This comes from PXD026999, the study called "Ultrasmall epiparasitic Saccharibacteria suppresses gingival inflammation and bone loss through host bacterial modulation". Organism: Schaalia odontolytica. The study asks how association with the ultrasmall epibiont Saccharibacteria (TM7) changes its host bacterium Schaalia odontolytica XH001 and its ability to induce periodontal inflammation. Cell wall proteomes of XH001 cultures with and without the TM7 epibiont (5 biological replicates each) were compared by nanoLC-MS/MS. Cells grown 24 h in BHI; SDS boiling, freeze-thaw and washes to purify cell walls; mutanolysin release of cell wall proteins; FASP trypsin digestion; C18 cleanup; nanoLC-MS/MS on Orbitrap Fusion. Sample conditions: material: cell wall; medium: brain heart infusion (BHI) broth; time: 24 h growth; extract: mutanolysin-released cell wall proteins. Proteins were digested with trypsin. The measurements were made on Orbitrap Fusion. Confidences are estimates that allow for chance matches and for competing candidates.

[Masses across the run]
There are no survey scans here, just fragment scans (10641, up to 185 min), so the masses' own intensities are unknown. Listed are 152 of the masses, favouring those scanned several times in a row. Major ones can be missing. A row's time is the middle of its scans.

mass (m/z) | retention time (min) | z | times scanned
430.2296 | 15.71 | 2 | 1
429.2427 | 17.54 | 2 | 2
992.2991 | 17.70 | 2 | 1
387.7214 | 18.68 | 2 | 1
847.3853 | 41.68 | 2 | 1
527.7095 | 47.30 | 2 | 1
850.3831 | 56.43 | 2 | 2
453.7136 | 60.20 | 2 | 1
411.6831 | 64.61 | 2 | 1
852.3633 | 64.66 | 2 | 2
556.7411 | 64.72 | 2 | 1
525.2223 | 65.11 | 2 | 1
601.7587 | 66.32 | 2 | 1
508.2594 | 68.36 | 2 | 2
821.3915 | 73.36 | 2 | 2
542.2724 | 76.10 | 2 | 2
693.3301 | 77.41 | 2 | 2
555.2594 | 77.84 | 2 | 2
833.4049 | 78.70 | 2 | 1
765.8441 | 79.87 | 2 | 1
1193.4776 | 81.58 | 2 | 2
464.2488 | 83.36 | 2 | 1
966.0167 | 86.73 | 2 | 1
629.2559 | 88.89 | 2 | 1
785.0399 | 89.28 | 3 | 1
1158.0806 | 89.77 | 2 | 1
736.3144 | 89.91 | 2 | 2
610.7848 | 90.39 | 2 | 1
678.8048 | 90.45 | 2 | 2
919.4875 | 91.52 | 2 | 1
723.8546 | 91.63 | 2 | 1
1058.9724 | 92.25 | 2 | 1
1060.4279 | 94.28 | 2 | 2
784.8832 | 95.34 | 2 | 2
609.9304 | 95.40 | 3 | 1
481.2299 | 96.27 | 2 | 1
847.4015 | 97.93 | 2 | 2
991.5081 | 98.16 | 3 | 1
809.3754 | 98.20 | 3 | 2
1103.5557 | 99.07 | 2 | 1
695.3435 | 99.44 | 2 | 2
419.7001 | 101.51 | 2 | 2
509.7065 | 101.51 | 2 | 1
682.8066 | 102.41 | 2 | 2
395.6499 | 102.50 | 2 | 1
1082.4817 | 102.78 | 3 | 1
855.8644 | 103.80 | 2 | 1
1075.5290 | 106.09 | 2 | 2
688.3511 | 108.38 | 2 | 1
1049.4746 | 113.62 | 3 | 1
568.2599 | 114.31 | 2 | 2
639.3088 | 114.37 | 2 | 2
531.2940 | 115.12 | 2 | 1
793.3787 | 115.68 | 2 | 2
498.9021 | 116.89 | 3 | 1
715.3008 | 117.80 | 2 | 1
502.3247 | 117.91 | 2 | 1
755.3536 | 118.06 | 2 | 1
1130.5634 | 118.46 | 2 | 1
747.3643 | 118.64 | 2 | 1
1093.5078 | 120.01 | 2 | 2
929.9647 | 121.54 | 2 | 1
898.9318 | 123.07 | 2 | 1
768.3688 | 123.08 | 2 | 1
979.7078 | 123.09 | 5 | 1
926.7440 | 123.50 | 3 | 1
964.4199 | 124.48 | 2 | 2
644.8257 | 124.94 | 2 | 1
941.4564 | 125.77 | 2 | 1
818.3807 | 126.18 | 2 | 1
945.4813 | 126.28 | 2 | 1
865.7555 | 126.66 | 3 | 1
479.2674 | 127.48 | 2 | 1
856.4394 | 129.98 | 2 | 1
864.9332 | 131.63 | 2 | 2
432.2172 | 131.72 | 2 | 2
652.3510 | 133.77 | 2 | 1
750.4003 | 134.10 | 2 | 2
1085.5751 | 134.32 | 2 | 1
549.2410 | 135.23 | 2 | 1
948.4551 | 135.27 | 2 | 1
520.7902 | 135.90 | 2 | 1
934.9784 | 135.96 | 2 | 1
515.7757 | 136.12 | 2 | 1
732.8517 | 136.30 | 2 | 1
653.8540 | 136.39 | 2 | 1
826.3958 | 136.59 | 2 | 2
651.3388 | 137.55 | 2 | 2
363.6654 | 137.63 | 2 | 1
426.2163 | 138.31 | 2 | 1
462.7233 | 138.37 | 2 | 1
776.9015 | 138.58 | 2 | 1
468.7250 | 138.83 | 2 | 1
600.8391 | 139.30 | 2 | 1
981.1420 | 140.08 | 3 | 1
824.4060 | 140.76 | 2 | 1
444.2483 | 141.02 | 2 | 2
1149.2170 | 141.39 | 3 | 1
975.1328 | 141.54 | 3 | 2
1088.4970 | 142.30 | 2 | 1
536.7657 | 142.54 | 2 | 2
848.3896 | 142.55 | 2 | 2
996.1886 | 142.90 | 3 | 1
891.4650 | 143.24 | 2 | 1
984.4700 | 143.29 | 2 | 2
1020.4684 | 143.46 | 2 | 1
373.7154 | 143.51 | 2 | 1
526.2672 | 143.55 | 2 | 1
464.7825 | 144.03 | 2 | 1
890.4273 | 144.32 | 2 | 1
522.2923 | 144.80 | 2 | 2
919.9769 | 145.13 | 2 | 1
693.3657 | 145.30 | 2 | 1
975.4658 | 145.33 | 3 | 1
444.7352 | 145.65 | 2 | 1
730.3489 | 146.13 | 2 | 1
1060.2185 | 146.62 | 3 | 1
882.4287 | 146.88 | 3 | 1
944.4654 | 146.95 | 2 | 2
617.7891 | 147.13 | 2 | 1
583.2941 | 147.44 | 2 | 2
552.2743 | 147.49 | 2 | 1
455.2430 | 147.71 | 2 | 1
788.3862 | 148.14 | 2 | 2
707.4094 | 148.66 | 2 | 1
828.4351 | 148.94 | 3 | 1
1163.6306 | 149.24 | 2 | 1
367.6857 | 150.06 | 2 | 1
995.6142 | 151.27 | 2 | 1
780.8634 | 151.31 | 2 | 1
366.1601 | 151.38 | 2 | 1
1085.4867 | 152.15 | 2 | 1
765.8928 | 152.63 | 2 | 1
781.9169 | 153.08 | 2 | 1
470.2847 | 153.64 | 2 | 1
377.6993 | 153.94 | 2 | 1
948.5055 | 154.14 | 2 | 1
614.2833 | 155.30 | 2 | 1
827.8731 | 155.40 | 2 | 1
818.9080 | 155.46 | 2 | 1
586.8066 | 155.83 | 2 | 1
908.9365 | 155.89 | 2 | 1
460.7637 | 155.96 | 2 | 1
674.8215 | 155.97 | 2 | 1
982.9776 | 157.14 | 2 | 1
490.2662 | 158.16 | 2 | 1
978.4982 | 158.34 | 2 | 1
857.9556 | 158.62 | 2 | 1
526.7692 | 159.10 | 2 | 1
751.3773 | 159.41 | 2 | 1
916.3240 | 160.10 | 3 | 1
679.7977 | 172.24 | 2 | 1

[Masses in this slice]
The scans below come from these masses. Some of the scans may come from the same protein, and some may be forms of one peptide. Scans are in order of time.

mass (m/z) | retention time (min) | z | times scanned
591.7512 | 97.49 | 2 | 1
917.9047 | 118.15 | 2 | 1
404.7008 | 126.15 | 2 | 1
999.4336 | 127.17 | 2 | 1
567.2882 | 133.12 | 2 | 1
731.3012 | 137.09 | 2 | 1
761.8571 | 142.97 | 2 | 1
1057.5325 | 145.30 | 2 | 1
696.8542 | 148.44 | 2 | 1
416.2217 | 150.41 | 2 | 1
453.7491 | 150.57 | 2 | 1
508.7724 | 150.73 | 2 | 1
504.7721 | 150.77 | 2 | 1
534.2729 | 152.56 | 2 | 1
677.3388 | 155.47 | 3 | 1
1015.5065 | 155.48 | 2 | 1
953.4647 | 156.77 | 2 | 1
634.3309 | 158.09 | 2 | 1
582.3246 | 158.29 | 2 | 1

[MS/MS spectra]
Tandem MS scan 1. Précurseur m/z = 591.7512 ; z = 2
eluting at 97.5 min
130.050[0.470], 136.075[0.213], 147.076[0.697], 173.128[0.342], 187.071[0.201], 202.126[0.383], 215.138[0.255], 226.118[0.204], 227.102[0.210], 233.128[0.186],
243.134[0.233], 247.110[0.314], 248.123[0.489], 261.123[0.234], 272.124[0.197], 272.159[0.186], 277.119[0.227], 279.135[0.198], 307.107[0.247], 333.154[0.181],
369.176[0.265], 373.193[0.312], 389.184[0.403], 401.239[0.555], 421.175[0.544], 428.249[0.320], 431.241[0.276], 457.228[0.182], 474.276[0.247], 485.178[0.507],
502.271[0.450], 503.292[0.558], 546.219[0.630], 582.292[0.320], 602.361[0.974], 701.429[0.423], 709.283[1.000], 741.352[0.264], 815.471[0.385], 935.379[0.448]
Hits:
* YPEGFDPETQ: 0.75
Fragment ions:
130.050[0.470] y1-NH3+, 136.075[0.213] Y immonium, 147.076[0.697] y1+, 173.128[0.342] unassigned, 187.071[0.201] unassigned, 202.126[0.383] unassigned, 215.138[0.255] unassigned, 226.118[0.204] unassigned, 227.102[0.210] unassigned, 233.128[0.186] a2+,
243.134[0.233] unassigned, 247.110[0.314] unassigned, 248.123[0.489] y2+, 261.123[0.234] b2+, 272.124[0.197] unassigned, 272.159[0.186] unassigned, 277.119[0.227] unassigned, 279.135[0.198] unassigned, 307.107[0.247] unassigned, 333.154[0.181] unassigned,
369.176[0.265] unassigned, 373.193[0.312] unassigned, 389.184[0.403] unassigned, 401.239[0.555] unassigned, 421.175[0.544] unassigned, 428.249[0.320] unassigned, 431.241[0.276] unassigned, 457.228[0.182] unassigned, 474.276[0.247] unassigned, 485.178[0.507] unassigned,
502.271[0.450] unassigned, 503.292[0.558] unassigned, 546.219[0.630] internal-PEGFD, 582.292[0.320] unassigned, 602.361[0.974] unassigned, 701.429[0.423] unassigned, 709.283[1.000] b6+, 741.352[0.264] unassigned, 815.471[0.385] unassigned, 935.379[0.448] b8+

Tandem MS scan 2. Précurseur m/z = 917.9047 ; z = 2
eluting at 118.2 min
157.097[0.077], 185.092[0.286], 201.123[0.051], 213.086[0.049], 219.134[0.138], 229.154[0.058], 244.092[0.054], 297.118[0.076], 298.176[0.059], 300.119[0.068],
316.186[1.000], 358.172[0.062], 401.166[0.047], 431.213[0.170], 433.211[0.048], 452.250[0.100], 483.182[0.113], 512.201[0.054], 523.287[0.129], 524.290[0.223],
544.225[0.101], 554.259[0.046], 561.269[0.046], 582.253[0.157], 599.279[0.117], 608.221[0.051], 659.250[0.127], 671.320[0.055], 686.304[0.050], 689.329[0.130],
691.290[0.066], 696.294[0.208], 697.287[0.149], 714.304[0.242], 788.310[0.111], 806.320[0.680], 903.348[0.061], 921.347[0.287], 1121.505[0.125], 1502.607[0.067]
Hits:
* QANEGVDPTSEEFDPSL: 0.90
Fragment ions:
157.097[0.077] internal-GV, 185.092[0.286] internal-PS, 201.123[0.051] y2-H2O+, 213.086[0.049] internal-DP, 219.134[0.138] y2+, 229.154[0.058] unassigned, 244.092[0.054] internal-NE, 297.118[0.076] b3-NH3+, 298.176[0.059] y3-H2O+, 300.119[0.068] internal-DPS,
316.186[1.000] y3+, 358.172[0.062] unassigned, 401.166[0.047] internal-EGVD, 431.213[0.170] y4+, 433.211[0.048] unassigned, 452.250[0.100] unassigned, 483.182[0.113] b5-NH3+, 512.201[0.054] unassigned, 523.287[0.129] unassigned, 524.290[0.223] unassigned,
544.225[0.101] internal-PTSEE, 554.259[0.046] unassigned, 561.269[0.046] unassigned, 582.253[0.157] b6-NH3+, 599.279[0.117] b6+, 608.221[0.051] unassigned, 659.250[0.127] unassigned, 671.320[0.055] unassigned, 686.304[0.050] unassigned, 689.329[0.130] unassigned,
691.290[0.066] internal-PTSEEF, 696.294[0.208] b7-H2O+, 697.287[0.149] unassigned, 714.304[0.242] b7+, 788.310[0.111] unassigned, 806.320[0.680] unassigned, 903.348[0.061] unassigned, 921.347[0.287] unassigned, 1121.505[0.125] y10+, 1502.607[0.067] unassigned

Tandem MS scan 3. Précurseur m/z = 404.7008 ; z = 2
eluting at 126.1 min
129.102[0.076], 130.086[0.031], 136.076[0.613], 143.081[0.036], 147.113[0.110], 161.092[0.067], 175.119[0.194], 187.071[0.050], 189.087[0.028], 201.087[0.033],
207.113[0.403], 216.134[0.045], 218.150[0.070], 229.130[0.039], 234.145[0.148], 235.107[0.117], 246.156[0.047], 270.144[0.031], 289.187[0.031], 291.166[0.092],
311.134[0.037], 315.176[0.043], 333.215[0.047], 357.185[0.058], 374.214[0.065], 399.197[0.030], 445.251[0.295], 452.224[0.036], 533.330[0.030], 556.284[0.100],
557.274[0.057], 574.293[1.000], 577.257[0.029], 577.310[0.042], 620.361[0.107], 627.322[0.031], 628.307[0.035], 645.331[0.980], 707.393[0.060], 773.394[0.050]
Hits:
* YAEAQAR: 0.99
Fragment ions:
129.102[0.076] unassigned, 130.086[0.031] unassigned, 136.076[0.613] Y immonium, 143.081[0.036] unassigned, 147.113[0.110] unassigned, 161.092[0.067] unassigned, 175.119[0.194] y1+, 187.071[0.050] unassigned, 189.087[0.028] unassigned, 201.087[0.033] internal-AE,
207.113[0.403] a2+, 216.134[0.045] unassigned, 218.150[0.070] unassigned, 229.130[0.039] y2-NH3+, 234.145[0.148] unassigned, 235.107[0.117] b2+, 246.156[0.047] y2+, 270.144[0.031] unassigned, 289.187[0.031] unassigned, 291.166[0.092] unassigned,
311.134[0.037] unassigned, 315.176[0.043] unassigned, 333.215[0.047] unassigned, 357.185[0.058] y3-NH3+, 374.214[0.065] y3+, 399.197[0.030] unassigned, 445.251[0.295] y4+, 452.224[0.036] unassigned, 533.330[0.030] unassigned, 556.284[0.100] y5-H2O+,
557.274[0.057] unassigned, 574.293[1.000] y5+, 577.257[0.029] unassigned, 577.310[0.042] unassigned, 620.361[0.107] unassigned, 627.322[0.031] y6-H2O+, 628.307[0.035] y6-NH3+, 645.331[0.980] y6+, 707.393[0.060] unassigned, 773.394[0.050] unassigned

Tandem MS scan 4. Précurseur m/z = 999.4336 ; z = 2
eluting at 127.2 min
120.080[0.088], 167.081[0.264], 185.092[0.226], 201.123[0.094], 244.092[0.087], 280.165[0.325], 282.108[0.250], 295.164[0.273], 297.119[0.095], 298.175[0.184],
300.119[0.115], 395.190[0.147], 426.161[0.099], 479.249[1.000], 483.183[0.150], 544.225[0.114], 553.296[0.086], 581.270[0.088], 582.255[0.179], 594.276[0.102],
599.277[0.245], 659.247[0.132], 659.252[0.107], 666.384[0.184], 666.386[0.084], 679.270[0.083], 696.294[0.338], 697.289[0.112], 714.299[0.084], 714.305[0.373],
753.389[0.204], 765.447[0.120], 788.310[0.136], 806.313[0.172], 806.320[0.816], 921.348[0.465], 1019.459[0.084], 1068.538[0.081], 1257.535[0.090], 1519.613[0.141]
Against scan 2, this peptide measures about 163.06 Da heavier. Recurring here: scan 2's b6+ and b7+. Shifted by that mass: scan 2's y3+ to 479.25 (y4+ here), y4+ to 594.28 (y5+ here).
Hits:
* QANEGVDPTSEEFDPSLY: 0.90
Fragment ions:
120.080[0.088] F immonium, 167.081[0.264] internal-PS-H2O, 185.092[0.226] internal-PS, 201.123[0.094] internal-SL, 244.092[0.087] internal-NE, 280.165[0.325] internal-PSL-H2O, 282.108[0.250] internal-DPS-H2O, 295.164[0.273] y2+, 297.119[0.095] b3-NH3+, 298.175[0.184] internal-PSL,
300.119[0.115] internal-DPS, 395.190[0.147] unassigned, 426.161[0.099] b4-NH3+, 479.249[1.000] y4+, 483.183[0.150] b5-NH3+, 544.225[0.114] internal-PTSEE, 553.296[0.086] unassigned, 581.270[0.088] b6-H2O+, 582.255[0.179] b6-NH3+, 594.276[0.102] y5+,
599.277[0.245] b6+, 659.247[0.132] unassigned, 659.252[0.107] unassigned, 666.384[0.184] unassigned, 666.386[0.084] unassigned, 679.270[0.083] unassigned, 696.294[0.338] b7-H2O+, 697.289[0.112] unassigned, 714.299[0.084] unassigned, 714.305[0.373] b7+,
753.389[0.204] unassigned, 765.447[0.120] unassigned, 788.310[0.136] unassigned, 806.313[0.172] unassigned, 806.320[0.816] unassigned, 921.348[0.465] unassigned, 1019.459[0.084] unassigned, 1068.538[0.081] unassigned, 1257.535[0.090] unassigned, 1519.613[0.141] b14+

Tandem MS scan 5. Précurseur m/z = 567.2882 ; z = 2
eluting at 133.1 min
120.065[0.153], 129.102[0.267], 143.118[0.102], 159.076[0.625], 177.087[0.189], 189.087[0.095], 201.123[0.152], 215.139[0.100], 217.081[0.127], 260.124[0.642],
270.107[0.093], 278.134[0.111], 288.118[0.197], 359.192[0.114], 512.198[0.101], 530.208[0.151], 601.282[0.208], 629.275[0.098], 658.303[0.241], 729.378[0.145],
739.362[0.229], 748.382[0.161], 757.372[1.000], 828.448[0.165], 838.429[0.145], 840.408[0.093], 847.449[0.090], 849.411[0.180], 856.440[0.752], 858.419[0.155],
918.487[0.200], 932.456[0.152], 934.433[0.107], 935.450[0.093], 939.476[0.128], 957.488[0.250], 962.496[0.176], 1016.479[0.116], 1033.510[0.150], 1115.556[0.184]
Hits:
* VKEEDGVVTGT: 0.99
Fragment ions:
120.065[0.153] y1+, 129.102[0.267] unassigned, 143.118[0.102] unassigned, 159.076[0.625] y2-H2O+, 177.087[0.189] y2+, 189.087[0.095] unassigned, 201.123[0.152] internal-VT, 215.139[0.100] unassigned, 217.081[0.127] unassigned, 260.124[0.642] y3-H2O+,
270.107[0.093] unassigned, 278.134[0.111] y3+, 288.118[0.197] unassigned, 359.192[0.114] y4-H2O+, 512.198[0.101] unassigned, 530.208[0.151] unassigned, 601.282[0.208] b5+, 629.275[0.098] unassigned, 658.303[0.241] b6+, 729.378[0.145] a7+,
739.362[0.229] b7-H2O+, 748.382[0.161] unassigned, 757.372[1.000] b7+, 828.448[0.165] a8+, 838.429[0.145] b8-H2O+, 840.408[0.093] unassigned, 847.449[0.090] unassigned, 849.411[0.180] unassigned, 856.440[0.752] b8+, 858.419[0.155] unassigned,
918.487[0.200] unassigned, 932.456[0.152] unassigned, 934.433[0.107] unassigned, 935.450[0.093] unassigned, 939.476[0.128] b9-H2O+, 957.488[0.250] b9+, 962.496[0.176] unassigned, 1016.479[0.116] y10-H2O+, 1033.510[0.150] unassigned, 1115.556[0.184] unassigned

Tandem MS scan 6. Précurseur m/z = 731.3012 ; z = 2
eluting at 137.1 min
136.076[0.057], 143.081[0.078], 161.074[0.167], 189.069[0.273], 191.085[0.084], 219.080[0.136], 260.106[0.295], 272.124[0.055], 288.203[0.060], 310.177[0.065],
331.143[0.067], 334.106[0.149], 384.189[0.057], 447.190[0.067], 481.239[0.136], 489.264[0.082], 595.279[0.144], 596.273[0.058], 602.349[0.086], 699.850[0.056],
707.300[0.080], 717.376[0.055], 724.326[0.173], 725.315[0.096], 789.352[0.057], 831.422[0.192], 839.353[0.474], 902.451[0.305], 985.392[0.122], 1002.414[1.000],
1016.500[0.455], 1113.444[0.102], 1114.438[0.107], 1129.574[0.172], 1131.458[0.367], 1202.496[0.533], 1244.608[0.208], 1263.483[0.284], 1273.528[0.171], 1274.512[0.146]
Hits:
* GMAAEYDENGNYK: 0.99
Fragment ions:
136.076[0.057] Y immonium, 143.081[0.078] internal-AA, 161.074[0.167] a2+, 189.069[0.273] b2+, 191.085[0.084] unassigned, 219.080[0.136] unassigned, 260.106[0.295] b3+, 272.124[0.055] internal-AAE, 288.203[0.060] unassigned, 310.177[0.065] y2+,
331.143[0.067] b4+, 334.106[0.149] unassigned, 384.189[0.057] unassigned, 447.190[0.067] unassigned, 481.239[0.136] y4+, 489.264[0.082] unassigned, 595.279[0.144] y5+, 596.273[0.058] unassigned, 602.349[0.086] unassigned, 699.850[0.056] unassigned,
707.300[0.080] y6-NH3+, 717.376[0.055] unassigned, 724.326[0.173] y6+, 725.315[0.096] unassigned, 789.352[0.057] unassigned, 831.422[0.192] unassigned, 839.353[0.474] y7+, 902.451[0.305] unassigned, 985.392[0.122] y8-NH3+, 1002.414[1.000] y8+,
1016.500[0.455] unassigned, 1113.444[0.102] y9-H2O+, 1114.438[0.107] y9-NH3+, 1129.574[0.172] unassigned, 1131.458[0.367] y9+, 1202.496[0.533] y10+, 1244.608[0.208] unassigned, 1263.483[0.284] unassigned, 1273.528[0.171] y11+, 1274.512[0.146] unassigned

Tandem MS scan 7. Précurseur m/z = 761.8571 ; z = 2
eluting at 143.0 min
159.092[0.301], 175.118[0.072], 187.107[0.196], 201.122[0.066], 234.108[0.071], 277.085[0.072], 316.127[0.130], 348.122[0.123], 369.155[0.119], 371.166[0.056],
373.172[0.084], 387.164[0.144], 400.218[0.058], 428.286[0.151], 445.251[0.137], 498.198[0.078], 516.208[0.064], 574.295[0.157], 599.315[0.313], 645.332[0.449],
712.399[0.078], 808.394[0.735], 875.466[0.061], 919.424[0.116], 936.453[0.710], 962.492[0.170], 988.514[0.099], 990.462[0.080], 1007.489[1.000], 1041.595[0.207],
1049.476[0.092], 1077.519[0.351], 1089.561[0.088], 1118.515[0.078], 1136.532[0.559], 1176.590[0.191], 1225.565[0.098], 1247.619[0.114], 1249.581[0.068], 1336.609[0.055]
Compared with scan 3, this peptide measures about 714.31 Da heavier. Recurring here: scan 3's y1+, y4+, y5+ and y6+.
Hits:
* EAWEAQYAEAQAR: 0.90
Fragment ions:
159.092[0.301] W immonium, 175.118[0.072] y1+, 187.107[0.196] unassigned, 201.122[0.066] unassigned, 234.108[0.071] unassigned, 277.085[0.072] unassigned, 316.127[0.130] internal-WE, 348.122[0.123] unassigned, 369.155[0.119] b3-H2O+, 371.166[0.056] unassigned,
373.172[0.084] unassigned, 387.164[0.144] b3+, 400.218[0.058] unassigned, 428.286[0.151] unassigned, 445.251[0.137] y4+, 498.198[0.078] b4-H2O+, 516.208[0.064] b4+, 574.295[0.157] y5+, 599.315[0.313] unassigned, 645.332[0.449] y6+,
712.399[0.078] unassigned, 808.394[0.735] y7+, 875.466[0.061] unassigned, 919.424[0.116] y8-NH3+, 936.453[0.710] y8+, 962.492[0.170] unassigned, 988.514[0.099] unassigned, 990.462[0.080] y9-NH3+, 1007.489[1.000] y9+, 1041.595[0.207] unassigned,
1049.476[0.092] unassigned, 1077.519[0.351] unassigned, 1089.561[0.088] unassigned, 1118.515[0.078] y10-H2O+, 1136.532[0.559] y10+, 1176.590[0.191] unassigned, 1225.565[0.098] unassigned, 1247.619[0.114] unassigned, 1249.581[0.068] unassigned, 1336.609[0.055] unassigned

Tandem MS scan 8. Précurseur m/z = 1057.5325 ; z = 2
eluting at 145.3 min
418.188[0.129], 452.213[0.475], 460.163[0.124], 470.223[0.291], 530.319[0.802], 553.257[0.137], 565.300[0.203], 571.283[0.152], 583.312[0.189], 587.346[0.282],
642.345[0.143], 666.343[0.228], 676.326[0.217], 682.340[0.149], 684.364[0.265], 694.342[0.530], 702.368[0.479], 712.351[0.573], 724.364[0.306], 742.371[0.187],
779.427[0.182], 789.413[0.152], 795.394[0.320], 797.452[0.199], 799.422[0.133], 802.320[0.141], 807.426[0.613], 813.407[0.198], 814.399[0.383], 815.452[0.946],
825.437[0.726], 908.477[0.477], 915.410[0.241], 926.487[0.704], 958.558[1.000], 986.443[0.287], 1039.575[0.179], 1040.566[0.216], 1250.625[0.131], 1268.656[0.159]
Hits:
* TTNTPQVAINDIGSEADLIAA: 0.90
Fragment ions:
418.188[0.129] b4+, 452.213[0.475] unassigned, 460.163[0.124] unassigned, 470.223[0.291] unassigned, 530.319[0.802] unassigned, 553.257[0.137] unassigned, 565.300[0.203] unassigned, 571.283[0.152] unassigned, 583.312[0.189] unassigned, 587.346[0.282] unassigned,
642.345[0.143] unassigned, 666.343[0.228] unassigned, 676.326[0.217] unassigned, 682.340[0.149] unassigned, 684.364[0.265] y7-H2O+, 694.342[0.530] unassigned, 702.368[0.479] y7+, 712.351[0.573] unassigned, 724.364[0.306] b7-H2O+, 742.371[0.187] b7+,
779.427[0.182] unassigned, 789.413[0.152] y8+, 795.394[0.320] b8-H2O+, 797.452[0.199] unassigned, 799.422[0.133] unassigned, 802.320[0.141] unassigned, 807.426[0.613] unassigned, 813.407[0.198] b8+, 814.399[0.383] unassigned, 815.452[0.946] unassigned,
825.437[0.726] unassigned, 908.477[0.477] b9-H2O+, 915.410[0.241] unassigned, 926.487[0.704] b9+, 958.558[1.000] unassigned, 986.443[0.287] unassigned, 1039.575[0.179] unassigned, 1040.566[0.216] unassigned, 1250.625[0.131] b12-H2O+, 1268.656[0.159] b12+

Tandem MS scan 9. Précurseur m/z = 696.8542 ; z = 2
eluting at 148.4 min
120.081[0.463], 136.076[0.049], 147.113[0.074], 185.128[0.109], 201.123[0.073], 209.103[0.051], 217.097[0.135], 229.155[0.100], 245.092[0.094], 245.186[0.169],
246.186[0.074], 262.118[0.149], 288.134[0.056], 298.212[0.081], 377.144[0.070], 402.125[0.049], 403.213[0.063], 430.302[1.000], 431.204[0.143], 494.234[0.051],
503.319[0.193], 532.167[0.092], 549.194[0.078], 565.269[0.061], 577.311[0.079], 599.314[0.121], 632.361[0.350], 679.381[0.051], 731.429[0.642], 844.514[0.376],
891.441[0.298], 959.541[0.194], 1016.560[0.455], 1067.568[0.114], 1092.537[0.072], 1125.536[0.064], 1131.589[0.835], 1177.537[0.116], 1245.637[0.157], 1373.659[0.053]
Hits:
* FNDGDIVEGTVVK: 0.99
Fragment ions:
120.081[0.463] F immonium, 136.076[0.049] unassigned, 147.113[0.074] y1+, 185.128[0.109] unassigned, 201.123[0.073] internal-TV, 209.103[0.051] unassigned, 217.097[0.135] unassigned, 229.155[0.100] y2-NH3+, 245.092[0.094] b2-NH3+, 245.186[0.169] unassigned,
246.186[0.074] unassigned, 262.118[0.149] b2+, 288.134[0.056] unassigned, 298.212[0.081] unassigned, 377.144[0.070] b3+, 402.125[0.049] internal-NDGD, 403.213[0.063] unassigned, 430.302[1.000] unassigned, 431.204[0.143] unassigned, 494.234[0.051] unassigned,
503.319[0.193] y5+, 532.167[0.092] b5-NH3+, 549.194[0.078] b5+, 565.269[0.061] unassigned, 577.311[0.079] unassigned, 599.314[0.121] unassigned, 632.361[0.350] y6+, 679.381[0.051] unassigned, 731.429[0.642] y7+, 844.514[0.376] y8+,
891.441[0.298] unassigned, 959.541[0.194] y9+, 1016.560[0.455] y10+, 1067.568[0.114] unassigned, 1092.537[0.072] unassigned, 1125.536[0.064] unassigned, 1131.589[0.835] y11+, 1177.537[0.116] unassigned, 1245.637[0.157] y12+, 1373.659[0.053] unassigned

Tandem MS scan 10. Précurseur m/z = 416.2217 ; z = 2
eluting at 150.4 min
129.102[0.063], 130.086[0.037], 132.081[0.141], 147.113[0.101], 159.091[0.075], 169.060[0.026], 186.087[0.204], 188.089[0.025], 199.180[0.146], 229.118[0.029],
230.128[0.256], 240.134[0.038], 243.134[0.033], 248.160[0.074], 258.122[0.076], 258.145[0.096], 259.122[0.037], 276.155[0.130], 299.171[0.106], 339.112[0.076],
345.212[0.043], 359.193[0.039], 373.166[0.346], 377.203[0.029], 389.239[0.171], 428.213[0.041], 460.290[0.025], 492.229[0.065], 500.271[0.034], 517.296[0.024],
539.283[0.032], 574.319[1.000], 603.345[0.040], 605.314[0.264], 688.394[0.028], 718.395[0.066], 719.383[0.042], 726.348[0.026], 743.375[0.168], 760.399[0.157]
Hits:
* AWGQIEK: 0.98
Fragment ions:
129.102[0.063] y1-H2O+, 130.086[0.037] y1-NH3+, 132.081[0.141] unassigned, 147.113[0.101] y1+, 159.091[0.075] W immonium, 169.060[0.026] unassigned, 186.087[0.204] internal-GQ, 188.089[0.025] unassigned, 199.180[0.146] unassigned, 229.118[0.029] unassigned,
230.128[0.256] a2+, 240.134[0.038] unassigned, 243.134[0.033] internal-IE, 248.160[0.074] unassigned, 258.122[0.076] b2+, 258.145[0.096] y2-H2O+, 259.122[0.037] unassigned, 276.155[0.130] y2+, 299.171[0.106] internal-GQI, 339.112[0.076] unassigned,
345.212[0.043] unassigned, 359.193[0.039] unassigned, 373.166[0.346] unassigned, 377.203[0.029] unassigned, 389.239[0.171] y3+, 428.213[0.041] internal-GQIE, 460.290[0.025] unassigned, 492.229[0.065] unassigned, 500.271[0.034] y4-NH3+, 517.296[0.024] y4+,
539.283[0.032] unassigned, 574.319[1.000] y5+, 603.345[0.040] unassigned, 605.314[0.264] unassigned, 688.394[0.028] unassigned, 718.395[0.066] unassigned, 719.383[0.042] unassigned, 726.348[0.026] unassigned, 743.375[0.168] y6-NH3+, 760.399[0.157] y6+

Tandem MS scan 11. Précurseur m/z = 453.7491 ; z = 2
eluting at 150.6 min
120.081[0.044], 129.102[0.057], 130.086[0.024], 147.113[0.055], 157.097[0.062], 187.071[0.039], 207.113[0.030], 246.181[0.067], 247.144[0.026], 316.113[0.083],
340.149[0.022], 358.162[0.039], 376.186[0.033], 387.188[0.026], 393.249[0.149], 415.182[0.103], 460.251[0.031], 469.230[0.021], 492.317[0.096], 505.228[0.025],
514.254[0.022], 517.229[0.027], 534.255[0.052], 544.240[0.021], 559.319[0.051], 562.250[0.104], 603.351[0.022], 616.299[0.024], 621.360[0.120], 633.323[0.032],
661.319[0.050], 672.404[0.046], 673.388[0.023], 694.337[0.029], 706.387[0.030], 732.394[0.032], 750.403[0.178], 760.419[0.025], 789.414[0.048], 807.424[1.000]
Hits:
* VGEEVFVK: 0.99
Fragment ions:
120.081[0.044] F immonium, 129.102[0.057] a2+, 130.086[0.024] y1-NH3+, 147.113[0.055] y1+, 157.097[0.062] b2+, 187.071[0.039] internal-GE, 207.113[0.030] unassigned, 246.181[0.067] y2+, 247.144[0.026] internal-VF, 316.113[0.083] internal-GEE,
340.149[0.022] internal-EEV-H2O, 358.162[0.039] internal-EEV, 376.186[0.033] internal-EVF, 387.188[0.026] a4+, 393.249[0.149] y3+, 415.182[0.103] b4+, 460.251[0.031] unassigned, 469.230[0.021] unassigned, 492.317[0.096] y4+, 505.228[0.025] internal-EEVF,
514.254[0.022] b5+, 517.229[0.027] unassigned, 534.255[0.052] unassigned, 544.240[0.021] unassigned, 559.319[0.051] unassigned, 562.250[0.104] unassigned, 603.351[0.022] y5-H2O+, 616.299[0.024] unassigned, 621.360[0.120] y5+, 633.323[0.032] a6+,
661.319[0.050] b6+, 672.404[0.046] unassigned, 673.388[0.023] unassigned, 694.337[0.029] unassigned, 706.387[0.030] unassigned, 732.394[0.032] y6-H2O+, 750.403[0.178] y6+, 760.419[0.025] unassigned, 789.414[0.048] y7-H2O+, 807.424[1.000] y7+

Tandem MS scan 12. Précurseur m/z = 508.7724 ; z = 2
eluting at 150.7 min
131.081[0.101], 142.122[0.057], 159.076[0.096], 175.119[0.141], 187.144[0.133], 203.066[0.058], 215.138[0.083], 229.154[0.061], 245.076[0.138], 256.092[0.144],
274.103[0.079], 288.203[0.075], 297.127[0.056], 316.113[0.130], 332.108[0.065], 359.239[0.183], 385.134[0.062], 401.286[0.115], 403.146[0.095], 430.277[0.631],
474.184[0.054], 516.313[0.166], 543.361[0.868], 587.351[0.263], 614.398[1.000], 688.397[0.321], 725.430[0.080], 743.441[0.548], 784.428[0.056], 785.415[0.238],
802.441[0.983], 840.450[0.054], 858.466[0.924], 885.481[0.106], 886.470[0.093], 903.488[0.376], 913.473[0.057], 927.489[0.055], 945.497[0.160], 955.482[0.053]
Hits:
* ASDEALAALR: 0.99
Fragment ions:
131.081[0.101] a2+, 142.122[0.057] unassigned, 159.076[0.096] b2+, 175.119[0.141] y1+, 187.144[0.133] unassigned, 203.066[0.058] internal-SD, 215.138[0.083] unassigned, 229.154[0.061] unassigned, 245.076[0.138] internal-DE, 256.092[0.144] b3-H2O+,
274.103[0.079] b3+, 288.203[0.075] y2+, 297.127[0.056] unassigned, 316.113[0.130] internal-DEA, 332.108[0.065] internal-SDE, 359.239[0.183] y3+, 385.134[0.062] b4-H2O+, 401.286[0.115] unassigned, 403.146[0.095] b4+, 430.277[0.631] y4+,
474.184[0.054] b5+, 516.313[0.166] unassigned, 543.361[0.868] y5+, 587.351[0.263] unassigned, 614.398[1.000] y6+, 688.397[0.321] unassigned, 725.430[0.080] y7-H2O+, 743.441[0.548] y7+, 784.428[0.056] unassigned, 785.415[0.238] unassigned,
802.441[0.983] unassigned, 840.450[0.054] y8-H2O+, 858.466[0.924] y8+, 885.481[0.106] unassigned, 886.470[0.093] unassigned, 903.488[0.376] unassigned, 913.473[0.057] unassigned, 927.489[0.055] y9-H2O+, 945.497[0.160] y9+, 955.482[0.053] unassigned

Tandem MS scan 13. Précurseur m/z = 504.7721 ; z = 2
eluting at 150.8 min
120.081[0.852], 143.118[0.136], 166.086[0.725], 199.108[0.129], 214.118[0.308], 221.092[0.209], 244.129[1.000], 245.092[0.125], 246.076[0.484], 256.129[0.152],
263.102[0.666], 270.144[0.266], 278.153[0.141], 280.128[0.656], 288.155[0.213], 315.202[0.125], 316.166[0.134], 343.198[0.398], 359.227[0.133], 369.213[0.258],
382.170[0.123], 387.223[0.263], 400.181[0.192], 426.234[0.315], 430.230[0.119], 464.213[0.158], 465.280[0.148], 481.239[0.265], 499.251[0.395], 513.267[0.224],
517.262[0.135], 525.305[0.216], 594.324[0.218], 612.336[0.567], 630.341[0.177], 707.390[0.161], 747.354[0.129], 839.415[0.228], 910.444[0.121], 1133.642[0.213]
Hits:
* SGVVSSIVNF: 0.99
Fragment ions:
120.081[0.852] F immonium, 143.118[0.136] unassigned, 166.086[0.725] y1+, 199.108[0.129] unassigned, 214.118[0.308] internal-VN, 221.092[0.209] unassigned, 244.129[1.000] b3+, 245.092[0.125] unassigned, 246.076[0.484] unassigned, 256.129[0.152] unassigned,
263.102[0.666] y2-NH3+, 270.144[0.266] internal-SSI-H2O, 278.153[0.141] unassigned, 280.128[0.656] y2+, 288.155[0.213] internal-SSI, 315.202[0.125] a4+, 316.166[0.134] unassigned, 343.198[0.398] b4+, 359.227[0.133] unassigned, 369.213[0.258] unassigned,
382.170[0.123] unassigned, 387.223[0.263] internal-VSSI, 400.181[0.192] unassigned, 426.234[0.315] unassigned, 430.230[0.119] b5+, 464.213[0.158] unassigned, 465.280[0.148] unassigned, 481.239[0.265] unassigned, 499.251[0.395] b6-H2O+, 513.267[0.224] unassigned,
517.262[0.135] b6+, 525.305[0.216] unassigned, 594.324[0.218] unassigned, 612.336[0.567] b7-H2O+, 630.341[0.177] b7+, 707.390[0.161] unassigned, 747.354[0.129] unassigned, 839.415[0.228] unassigned, 910.444[0.121] unassigned, 1133.642[0.213] unassigned

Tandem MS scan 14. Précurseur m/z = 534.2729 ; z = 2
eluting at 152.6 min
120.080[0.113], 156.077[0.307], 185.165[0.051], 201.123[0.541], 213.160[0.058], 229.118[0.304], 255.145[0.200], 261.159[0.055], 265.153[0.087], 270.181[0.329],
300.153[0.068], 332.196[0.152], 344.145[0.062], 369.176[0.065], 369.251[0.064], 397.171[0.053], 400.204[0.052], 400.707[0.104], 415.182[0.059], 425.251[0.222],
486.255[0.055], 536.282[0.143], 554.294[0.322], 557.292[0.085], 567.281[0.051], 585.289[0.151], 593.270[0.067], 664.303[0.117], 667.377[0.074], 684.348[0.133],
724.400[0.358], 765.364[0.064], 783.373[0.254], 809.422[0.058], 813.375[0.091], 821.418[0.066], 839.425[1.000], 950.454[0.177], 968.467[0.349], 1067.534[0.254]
Hits:
* VEDGIEGLVH: 0.99
Fragment ions:
120.080[0.113] unassigned, 156.077[0.307] y1+, 185.165[0.051] internal-LV-CO, 201.123[0.541] a2+, 213.160[0.058] internal-LV, 229.118[0.304] b2+, 255.145[0.200] y2+, 261.159[0.055] unassigned, 265.153[0.087] unassigned, 270.181[0.329] internal-GLV,
300.153[0.068] internal-GIE, 332.196[0.152] unassigned, 344.145[0.062] b3+, 369.176[0.065] unassigned, 369.251[0.064] unassigned, 397.171[0.053] unassigned, 400.204[0.052] unassigned, 400.707[0.104] unassigned, 415.182[0.059] internal-EDGI, 425.251[0.222] y4+,
486.255[0.055] unassigned, 536.282[0.143] y5-H2O+, 554.294[0.322] y5+, 557.292[0.085] unassigned, 567.281[0.051] unassigned, 585.289[0.151] unassigned, 593.270[0.067] unassigned, 664.303[0.117] unassigned, 667.377[0.074] y6+, 684.348[0.133] unassigned,
724.400[0.358] y7+, 765.364[0.064] unassigned, 783.373[0.254] unassigned, 809.422[0.058] unassigned, 813.375[0.091] unassigned, 821.418[0.066] y8-H2O+, 839.425[1.000] y8+, 950.454[0.177] y9-H2O+, 968.467[0.349] y9+, 1067.534[0.254] p+

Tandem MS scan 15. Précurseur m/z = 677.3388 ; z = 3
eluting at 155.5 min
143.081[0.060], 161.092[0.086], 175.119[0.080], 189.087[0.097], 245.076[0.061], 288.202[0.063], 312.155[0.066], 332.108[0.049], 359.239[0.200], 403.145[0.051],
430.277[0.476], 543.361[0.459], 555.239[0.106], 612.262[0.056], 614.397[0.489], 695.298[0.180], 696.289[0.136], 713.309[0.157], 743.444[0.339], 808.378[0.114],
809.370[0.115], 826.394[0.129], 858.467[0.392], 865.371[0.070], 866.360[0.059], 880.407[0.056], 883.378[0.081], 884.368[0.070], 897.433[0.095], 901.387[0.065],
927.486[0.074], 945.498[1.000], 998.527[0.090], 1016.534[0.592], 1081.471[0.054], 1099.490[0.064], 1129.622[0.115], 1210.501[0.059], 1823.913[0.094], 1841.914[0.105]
Relative to scan 12, the neutral mass is about 1013.46 Da heavier. Shared peaks include scan 12's y2+, y3+, y4+, y5+, y6+, y7+, y8+ and y9+.
Hits:
* STPVDNEGTLASDEALAALR: 0.99
Fragment ions:
143.081[0.060] internal-AA, 161.092[0.086] a2+, 175.119[0.080] y1+, 189.087[0.097] b2+, 245.076[0.061] internal-DE, 288.202[0.063] y2+, 312.155[0.066] internal-PVD, 332.108[0.049] internal-SDE, 359.239[0.200] y3+, 403.145[0.051] internal-ASDE,
430.277[0.476] y4+, 543.361[0.459] y5+, 555.239[0.106] internal-PVDNE, 612.262[0.056] internal-PVDNEG, 614.397[0.489] y6+, 695.298[0.180] unassigned, 696.289[0.136] unassigned, 713.309[0.157] unassigned, 743.444[0.339] y7+, 808.378[0.114] unassigned,
809.370[0.115] unassigned, 826.394[0.129] unassigned, 858.467[0.392] y8+, 865.371[0.070] unassigned, 866.360[0.059] unassigned, 880.407[0.056] unassigned, 883.378[0.081] b9-H2O+, 884.368[0.070] b9-NH3+, 897.433[0.095] unassigned, 901.387[0.065] b9+,
927.486[0.074] y9-H2O+, 945.498[1.000] y9+, 998.527[0.090] y10-H2O+, 1016.534[0.592] y10+, 1081.471[0.054] unassigned, 1099.490[0.064] unassigned, 1129.622[0.115] y11+, 1210.501[0.059] unassigned, 1823.913[0.094] y18-H2O+, 1841.914[0.105] y18+

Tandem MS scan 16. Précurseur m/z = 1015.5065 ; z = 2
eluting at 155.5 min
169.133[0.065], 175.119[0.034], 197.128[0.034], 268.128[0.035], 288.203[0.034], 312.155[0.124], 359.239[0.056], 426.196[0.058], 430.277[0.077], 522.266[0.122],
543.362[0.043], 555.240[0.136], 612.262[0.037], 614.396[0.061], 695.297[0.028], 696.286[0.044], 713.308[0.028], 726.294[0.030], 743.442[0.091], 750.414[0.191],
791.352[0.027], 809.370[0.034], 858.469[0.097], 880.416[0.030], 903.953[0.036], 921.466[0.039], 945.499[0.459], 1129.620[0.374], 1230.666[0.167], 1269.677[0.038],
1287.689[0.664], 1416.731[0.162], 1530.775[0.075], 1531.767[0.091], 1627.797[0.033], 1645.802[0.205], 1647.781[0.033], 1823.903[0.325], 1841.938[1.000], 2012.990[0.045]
The same neutral mass as scan 15, at another charge and at about the same time. Shared peaks include that scan's y4+, y5+, y6+, y7+, y8+, y9+, y11+ and y18+.
Hits:
* STPVDNEGTLASDEALAALR: 0.99
Fragment ions:
169.133[0.065] internal-PV-CO, 175.119[0.034] y1+, 197.128[0.034] internal-PV, 268.128[0.035] b3-H2O+, 288.203[0.034] y2+, 312.155[0.124] internal-PVD, 359.239[0.056] y3+, 426.196[0.058] internal-PVDN, 430.277[0.077] y4+, 522.266[0.122] unassigned,
543.362[0.043] y5+, 555.240[0.136] internal-PVDNE, 612.262[0.037] internal-PVDNEG, 614.396[0.061] y6+, 695.297[0.028] unassigned, 696.286[0.044] unassigned, 713.308[0.028] unassigned, 726.294[0.030] b7-NH3+, 743.442[0.091] y7+, 750.414[0.191] unassigned,
791.352[0.027] unassigned, 809.370[0.034] unassigned, 858.469[0.097] y8+, 880.416[0.030] unassigned, 903.953[0.036] unassigned, 921.466[0.039] y18++, 945.499[0.459] y9+, 1129.620[0.374] y11+, 1230.666[0.167] y12+, 1269.677[0.038] y13-H2O+,
1287.689[0.664] y13+, 1416.731[0.162] y14+, 1530.775[0.075] y15+, 1531.767[0.091] y15+ isotope, 1627.797[0.033] y16-H2O+, 1645.802[0.205] y16+, 1647.781[0.033] unassigned, 1823.903[0.325] y18-H2O+, 1841.938[1.000] y18+, 2012.990[0.045] unassigned

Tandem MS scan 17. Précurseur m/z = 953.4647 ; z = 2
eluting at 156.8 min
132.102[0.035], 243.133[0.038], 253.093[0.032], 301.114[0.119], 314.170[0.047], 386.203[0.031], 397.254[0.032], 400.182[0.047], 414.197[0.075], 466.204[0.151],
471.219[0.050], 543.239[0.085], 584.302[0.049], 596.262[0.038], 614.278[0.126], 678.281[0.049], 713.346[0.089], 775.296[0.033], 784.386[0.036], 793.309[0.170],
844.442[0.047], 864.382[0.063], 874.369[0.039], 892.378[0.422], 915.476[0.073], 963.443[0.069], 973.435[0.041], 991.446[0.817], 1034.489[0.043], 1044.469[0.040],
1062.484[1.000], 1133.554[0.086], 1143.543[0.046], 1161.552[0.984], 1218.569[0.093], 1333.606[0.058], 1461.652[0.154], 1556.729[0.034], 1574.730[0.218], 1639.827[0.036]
Hits:
* HDVNPDDVVAVGDQIEAL: 0.99
Fragment ions:
132.102[0.035] y1+, 243.133[0.038] internal-IE, 253.093[0.032] b2+, 301.114[0.119] internal-GDQ, 314.170[0.047] y3-H2O+, 386.203[0.031] unassigned, 397.254[0.032] unassigned, 400.182[0.047] internal-VGDQ, 414.197[0.075] internal-GDQI, 466.204[0.151] b4+,
471.219[0.050] unassigned, 543.239[0.085] unassigned, 584.302[0.049] unassigned, 596.262[0.038] unassigned, 614.278[0.126] unassigned, 678.281[0.049] b6+, 713.346[0.089] unassigned, 775.296[0.033] b7-H2O+, 784.386[0.036] unassigned, 793.309[0.170] b7+,
844.442[0.047] y8+, 864.382[0.063] a8+, 874.369[0.039] b8-H2O+, 892.378[0.422] b8+, 915.476[0.073] y9+, 963.443[0.069] unassigned, 973.435[0.041] b9-H2O+, 991.446[0.817] b9+, 1034.489[0.043] a10+, 1044.469[0.040] b10-H2O+,
1062.484[1.000] b10+, 1133.554[0.086] a11+, 1143.543[0.046] b11-H2O+, 1161.552[0.984] b11+, 1218.569[0.093] b12+, 1333.606[0.058] b13+, 1461.652[0.154] b14+, 1556.729[0.034] b15-H2O+, 1574.730[0.218] b15+, 1639.827[0.036] unassigned

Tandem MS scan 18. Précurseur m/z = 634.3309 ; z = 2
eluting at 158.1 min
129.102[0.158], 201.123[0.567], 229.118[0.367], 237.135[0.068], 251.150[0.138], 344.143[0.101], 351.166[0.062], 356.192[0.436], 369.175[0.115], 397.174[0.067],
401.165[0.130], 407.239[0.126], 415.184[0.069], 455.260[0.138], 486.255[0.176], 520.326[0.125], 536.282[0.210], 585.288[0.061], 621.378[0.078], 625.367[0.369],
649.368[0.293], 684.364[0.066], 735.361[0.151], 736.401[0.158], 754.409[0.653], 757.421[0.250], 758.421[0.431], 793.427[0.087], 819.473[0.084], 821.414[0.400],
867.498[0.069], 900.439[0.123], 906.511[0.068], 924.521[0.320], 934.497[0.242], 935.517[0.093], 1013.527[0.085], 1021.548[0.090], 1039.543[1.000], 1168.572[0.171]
Compared with scan 14, the neutral mass is about 200.12 Da heavier. The peaks in common include scan 14's b2+ and b3+. Moved by the same mass: scan 14's y1+ to 356.19 (y3+ here), y2+ to 455.26 (y4+ here), y4+ to 625.37 (y6+ here), y5+ to 754.41 (y7+ here), y6+ to 867.50 (y8+ here).
Hits:
* VEDGIEGLVHIS: 0.99
Fragment ions:
129.102[0.158] unassigned, 201.123[0.567] a2+, 229.118[0.367] b2+, 237.135[0.068] internal-VH, 251.150[0.138] internal-HI, 344.143[0.101] b3+, 351.166[0.062] unassigned, 356.192[0.436] y3+, 369.175[0.115] unassigned, 397.174[0.067] unassigned,
401.165[0.130] b4+, 407.239[0.126] internal-GLVH, 415.184[0.069] internal-EDGI, 455.260[0.138] y4+, 486.255[0.176] unassigned, 520.326[0.125] unassigned, 536.282[0.210] unassigned, 585.288[0.061] unassigned, 621.378[0.078] unassigned, 625.367[0.369] y6+,
649.368[0.293] unassigned, 684.364[0.066] unassigned, 735.361[0.151] unassigned, 736.401[0.158] y7-H2O+, 754.409[0.653] y7+, 757.421[0.250] unassigned, 758.421[0.431] unassigned, 793.427[0.087] unassigned, 819.473[0.084] unassigned, 821.414[0.400] unassigned,
867.498[0.069] y8+, 900.439[0.123] unassigned, 906.511[0.068] y9-H2O+, 924.521[0.320] y9+, 934.497[0.242] unassigned, 935.517[0.093] unassigned, 1013.527[0.085] unassigned, 1021.548[0.090] unassigned, 1039.543[1.000] y10+, 1168.572[0.171] y11+

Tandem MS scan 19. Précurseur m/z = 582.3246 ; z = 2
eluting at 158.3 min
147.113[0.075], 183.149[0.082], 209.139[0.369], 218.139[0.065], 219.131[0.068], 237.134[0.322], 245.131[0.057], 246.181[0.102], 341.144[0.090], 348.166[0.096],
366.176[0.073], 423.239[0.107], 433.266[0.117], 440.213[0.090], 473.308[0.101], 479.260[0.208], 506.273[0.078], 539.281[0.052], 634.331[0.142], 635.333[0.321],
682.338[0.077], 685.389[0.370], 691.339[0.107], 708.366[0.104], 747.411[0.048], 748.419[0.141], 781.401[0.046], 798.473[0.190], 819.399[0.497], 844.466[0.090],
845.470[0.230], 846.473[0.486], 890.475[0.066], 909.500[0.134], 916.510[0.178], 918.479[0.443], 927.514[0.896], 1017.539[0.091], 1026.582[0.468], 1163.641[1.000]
Hits:
* HVELPDQVVK: 0.99
Fragment ions:
147.113[0.075] y1+, 183.149[0.082] unassigned, 209.139[0.369] a2+, 218.139[0.065] unassigned, 219.131[0.068] unassigned, 237.134[0.322] b2+, 245.131[0.057] unassigned, 246.181[0.102] y2+, 341.144[0.090] internal-PDQ, 348.166[0.096] b3-H2O+,
366.176[0.073] b3+, 423.239[0.107] unassigned, 433.266[0.117] unassigned, 440.213[0.090] internal-PDQV, 473.308[0.101] y4+, 479.260[0.208] b4+, 506.273[0.078] unassigned, 539.281[0.052] internal-PDQVV, 634.331[0.142] unassigned, 635.333[0.321] unassigned,
682.338[0.077] unassigned, 685.389[0.370] y6+, 691.339[0.107] b6+, 708.366[0.104] unassigned, 747.411[0.048] unassigned, 748.419[0.141] unassigned, 781.401[0.046] unassigned, 798.473[0.190] y7+, 819.399[0.497] b7+, 844.466[0.090] unassigned,
845.470[0.230] unassigned, 846.473[0.486] unassigned, 890.475[0.066] unassigned, 909.500[0.134] y8-H2O+, 916.510[0.178] unassigned, 918.479[0.443] unassigned, 927.514[0.896] y8+, 1017.539[0.091] b9+, 1026.582[0.468] y9+, 1163.641[1.000] p+

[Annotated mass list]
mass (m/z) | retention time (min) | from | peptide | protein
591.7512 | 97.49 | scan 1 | YPEGFDPETQ (uncertain) | rpsA, if the peptide is right
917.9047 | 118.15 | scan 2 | QANEGVDPTSEEFDPSL | rpsA
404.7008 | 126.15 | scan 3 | YAEAQAR | rpsA
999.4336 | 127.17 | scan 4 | QANEGVDPTSEEFDPSLY | rpsA
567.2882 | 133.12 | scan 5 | VKEEDGVVTGT | rpsA
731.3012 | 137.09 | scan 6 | GMAAEYDENGNYK | rpsA
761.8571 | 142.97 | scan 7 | EAWEAQYAEAQAR | rpsA
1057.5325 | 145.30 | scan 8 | TTNTPQVAINDIGSEADLIAA | rpsA
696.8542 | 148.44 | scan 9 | FNDGDIVEGTVVK | rpsA
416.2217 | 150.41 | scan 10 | AWGQIEK | rpsA
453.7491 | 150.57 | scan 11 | VGEEVFVK | rpsA
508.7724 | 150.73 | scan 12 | ASDEALAALR | rpsA
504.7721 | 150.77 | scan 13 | SGVVSSIVNF | rpsA
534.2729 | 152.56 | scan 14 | VEDGIEGLVH | rpsA
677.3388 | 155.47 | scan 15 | STPVDNEGTLASDEALAALR | rpsA
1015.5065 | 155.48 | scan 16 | STPVDNEGTLASDEALAALR | rpsA
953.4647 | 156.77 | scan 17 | HDVNPDDVVAVGDQIEAL | rpsA
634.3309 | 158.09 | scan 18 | VEDGIEGLVHIS | rpsA
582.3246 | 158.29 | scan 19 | HVELPDQVVK | rpsA

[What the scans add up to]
- Scans 2, 3, 4, 5, 6, 7, 8, 9, 10, 11, 12, 13, 14, 15, 16, 17, 18 and 19: 17 peptides of Small ribosomal subunit protein bS1 (rpsA, A0A0V8RR48). These scans cover residues 2-22, 30-42, 69-86, 109-126, 210-219, 310-321, 327-344, 361-391, 412-424 and 453-472 of its 478 residues. Scan 1 may belong here too.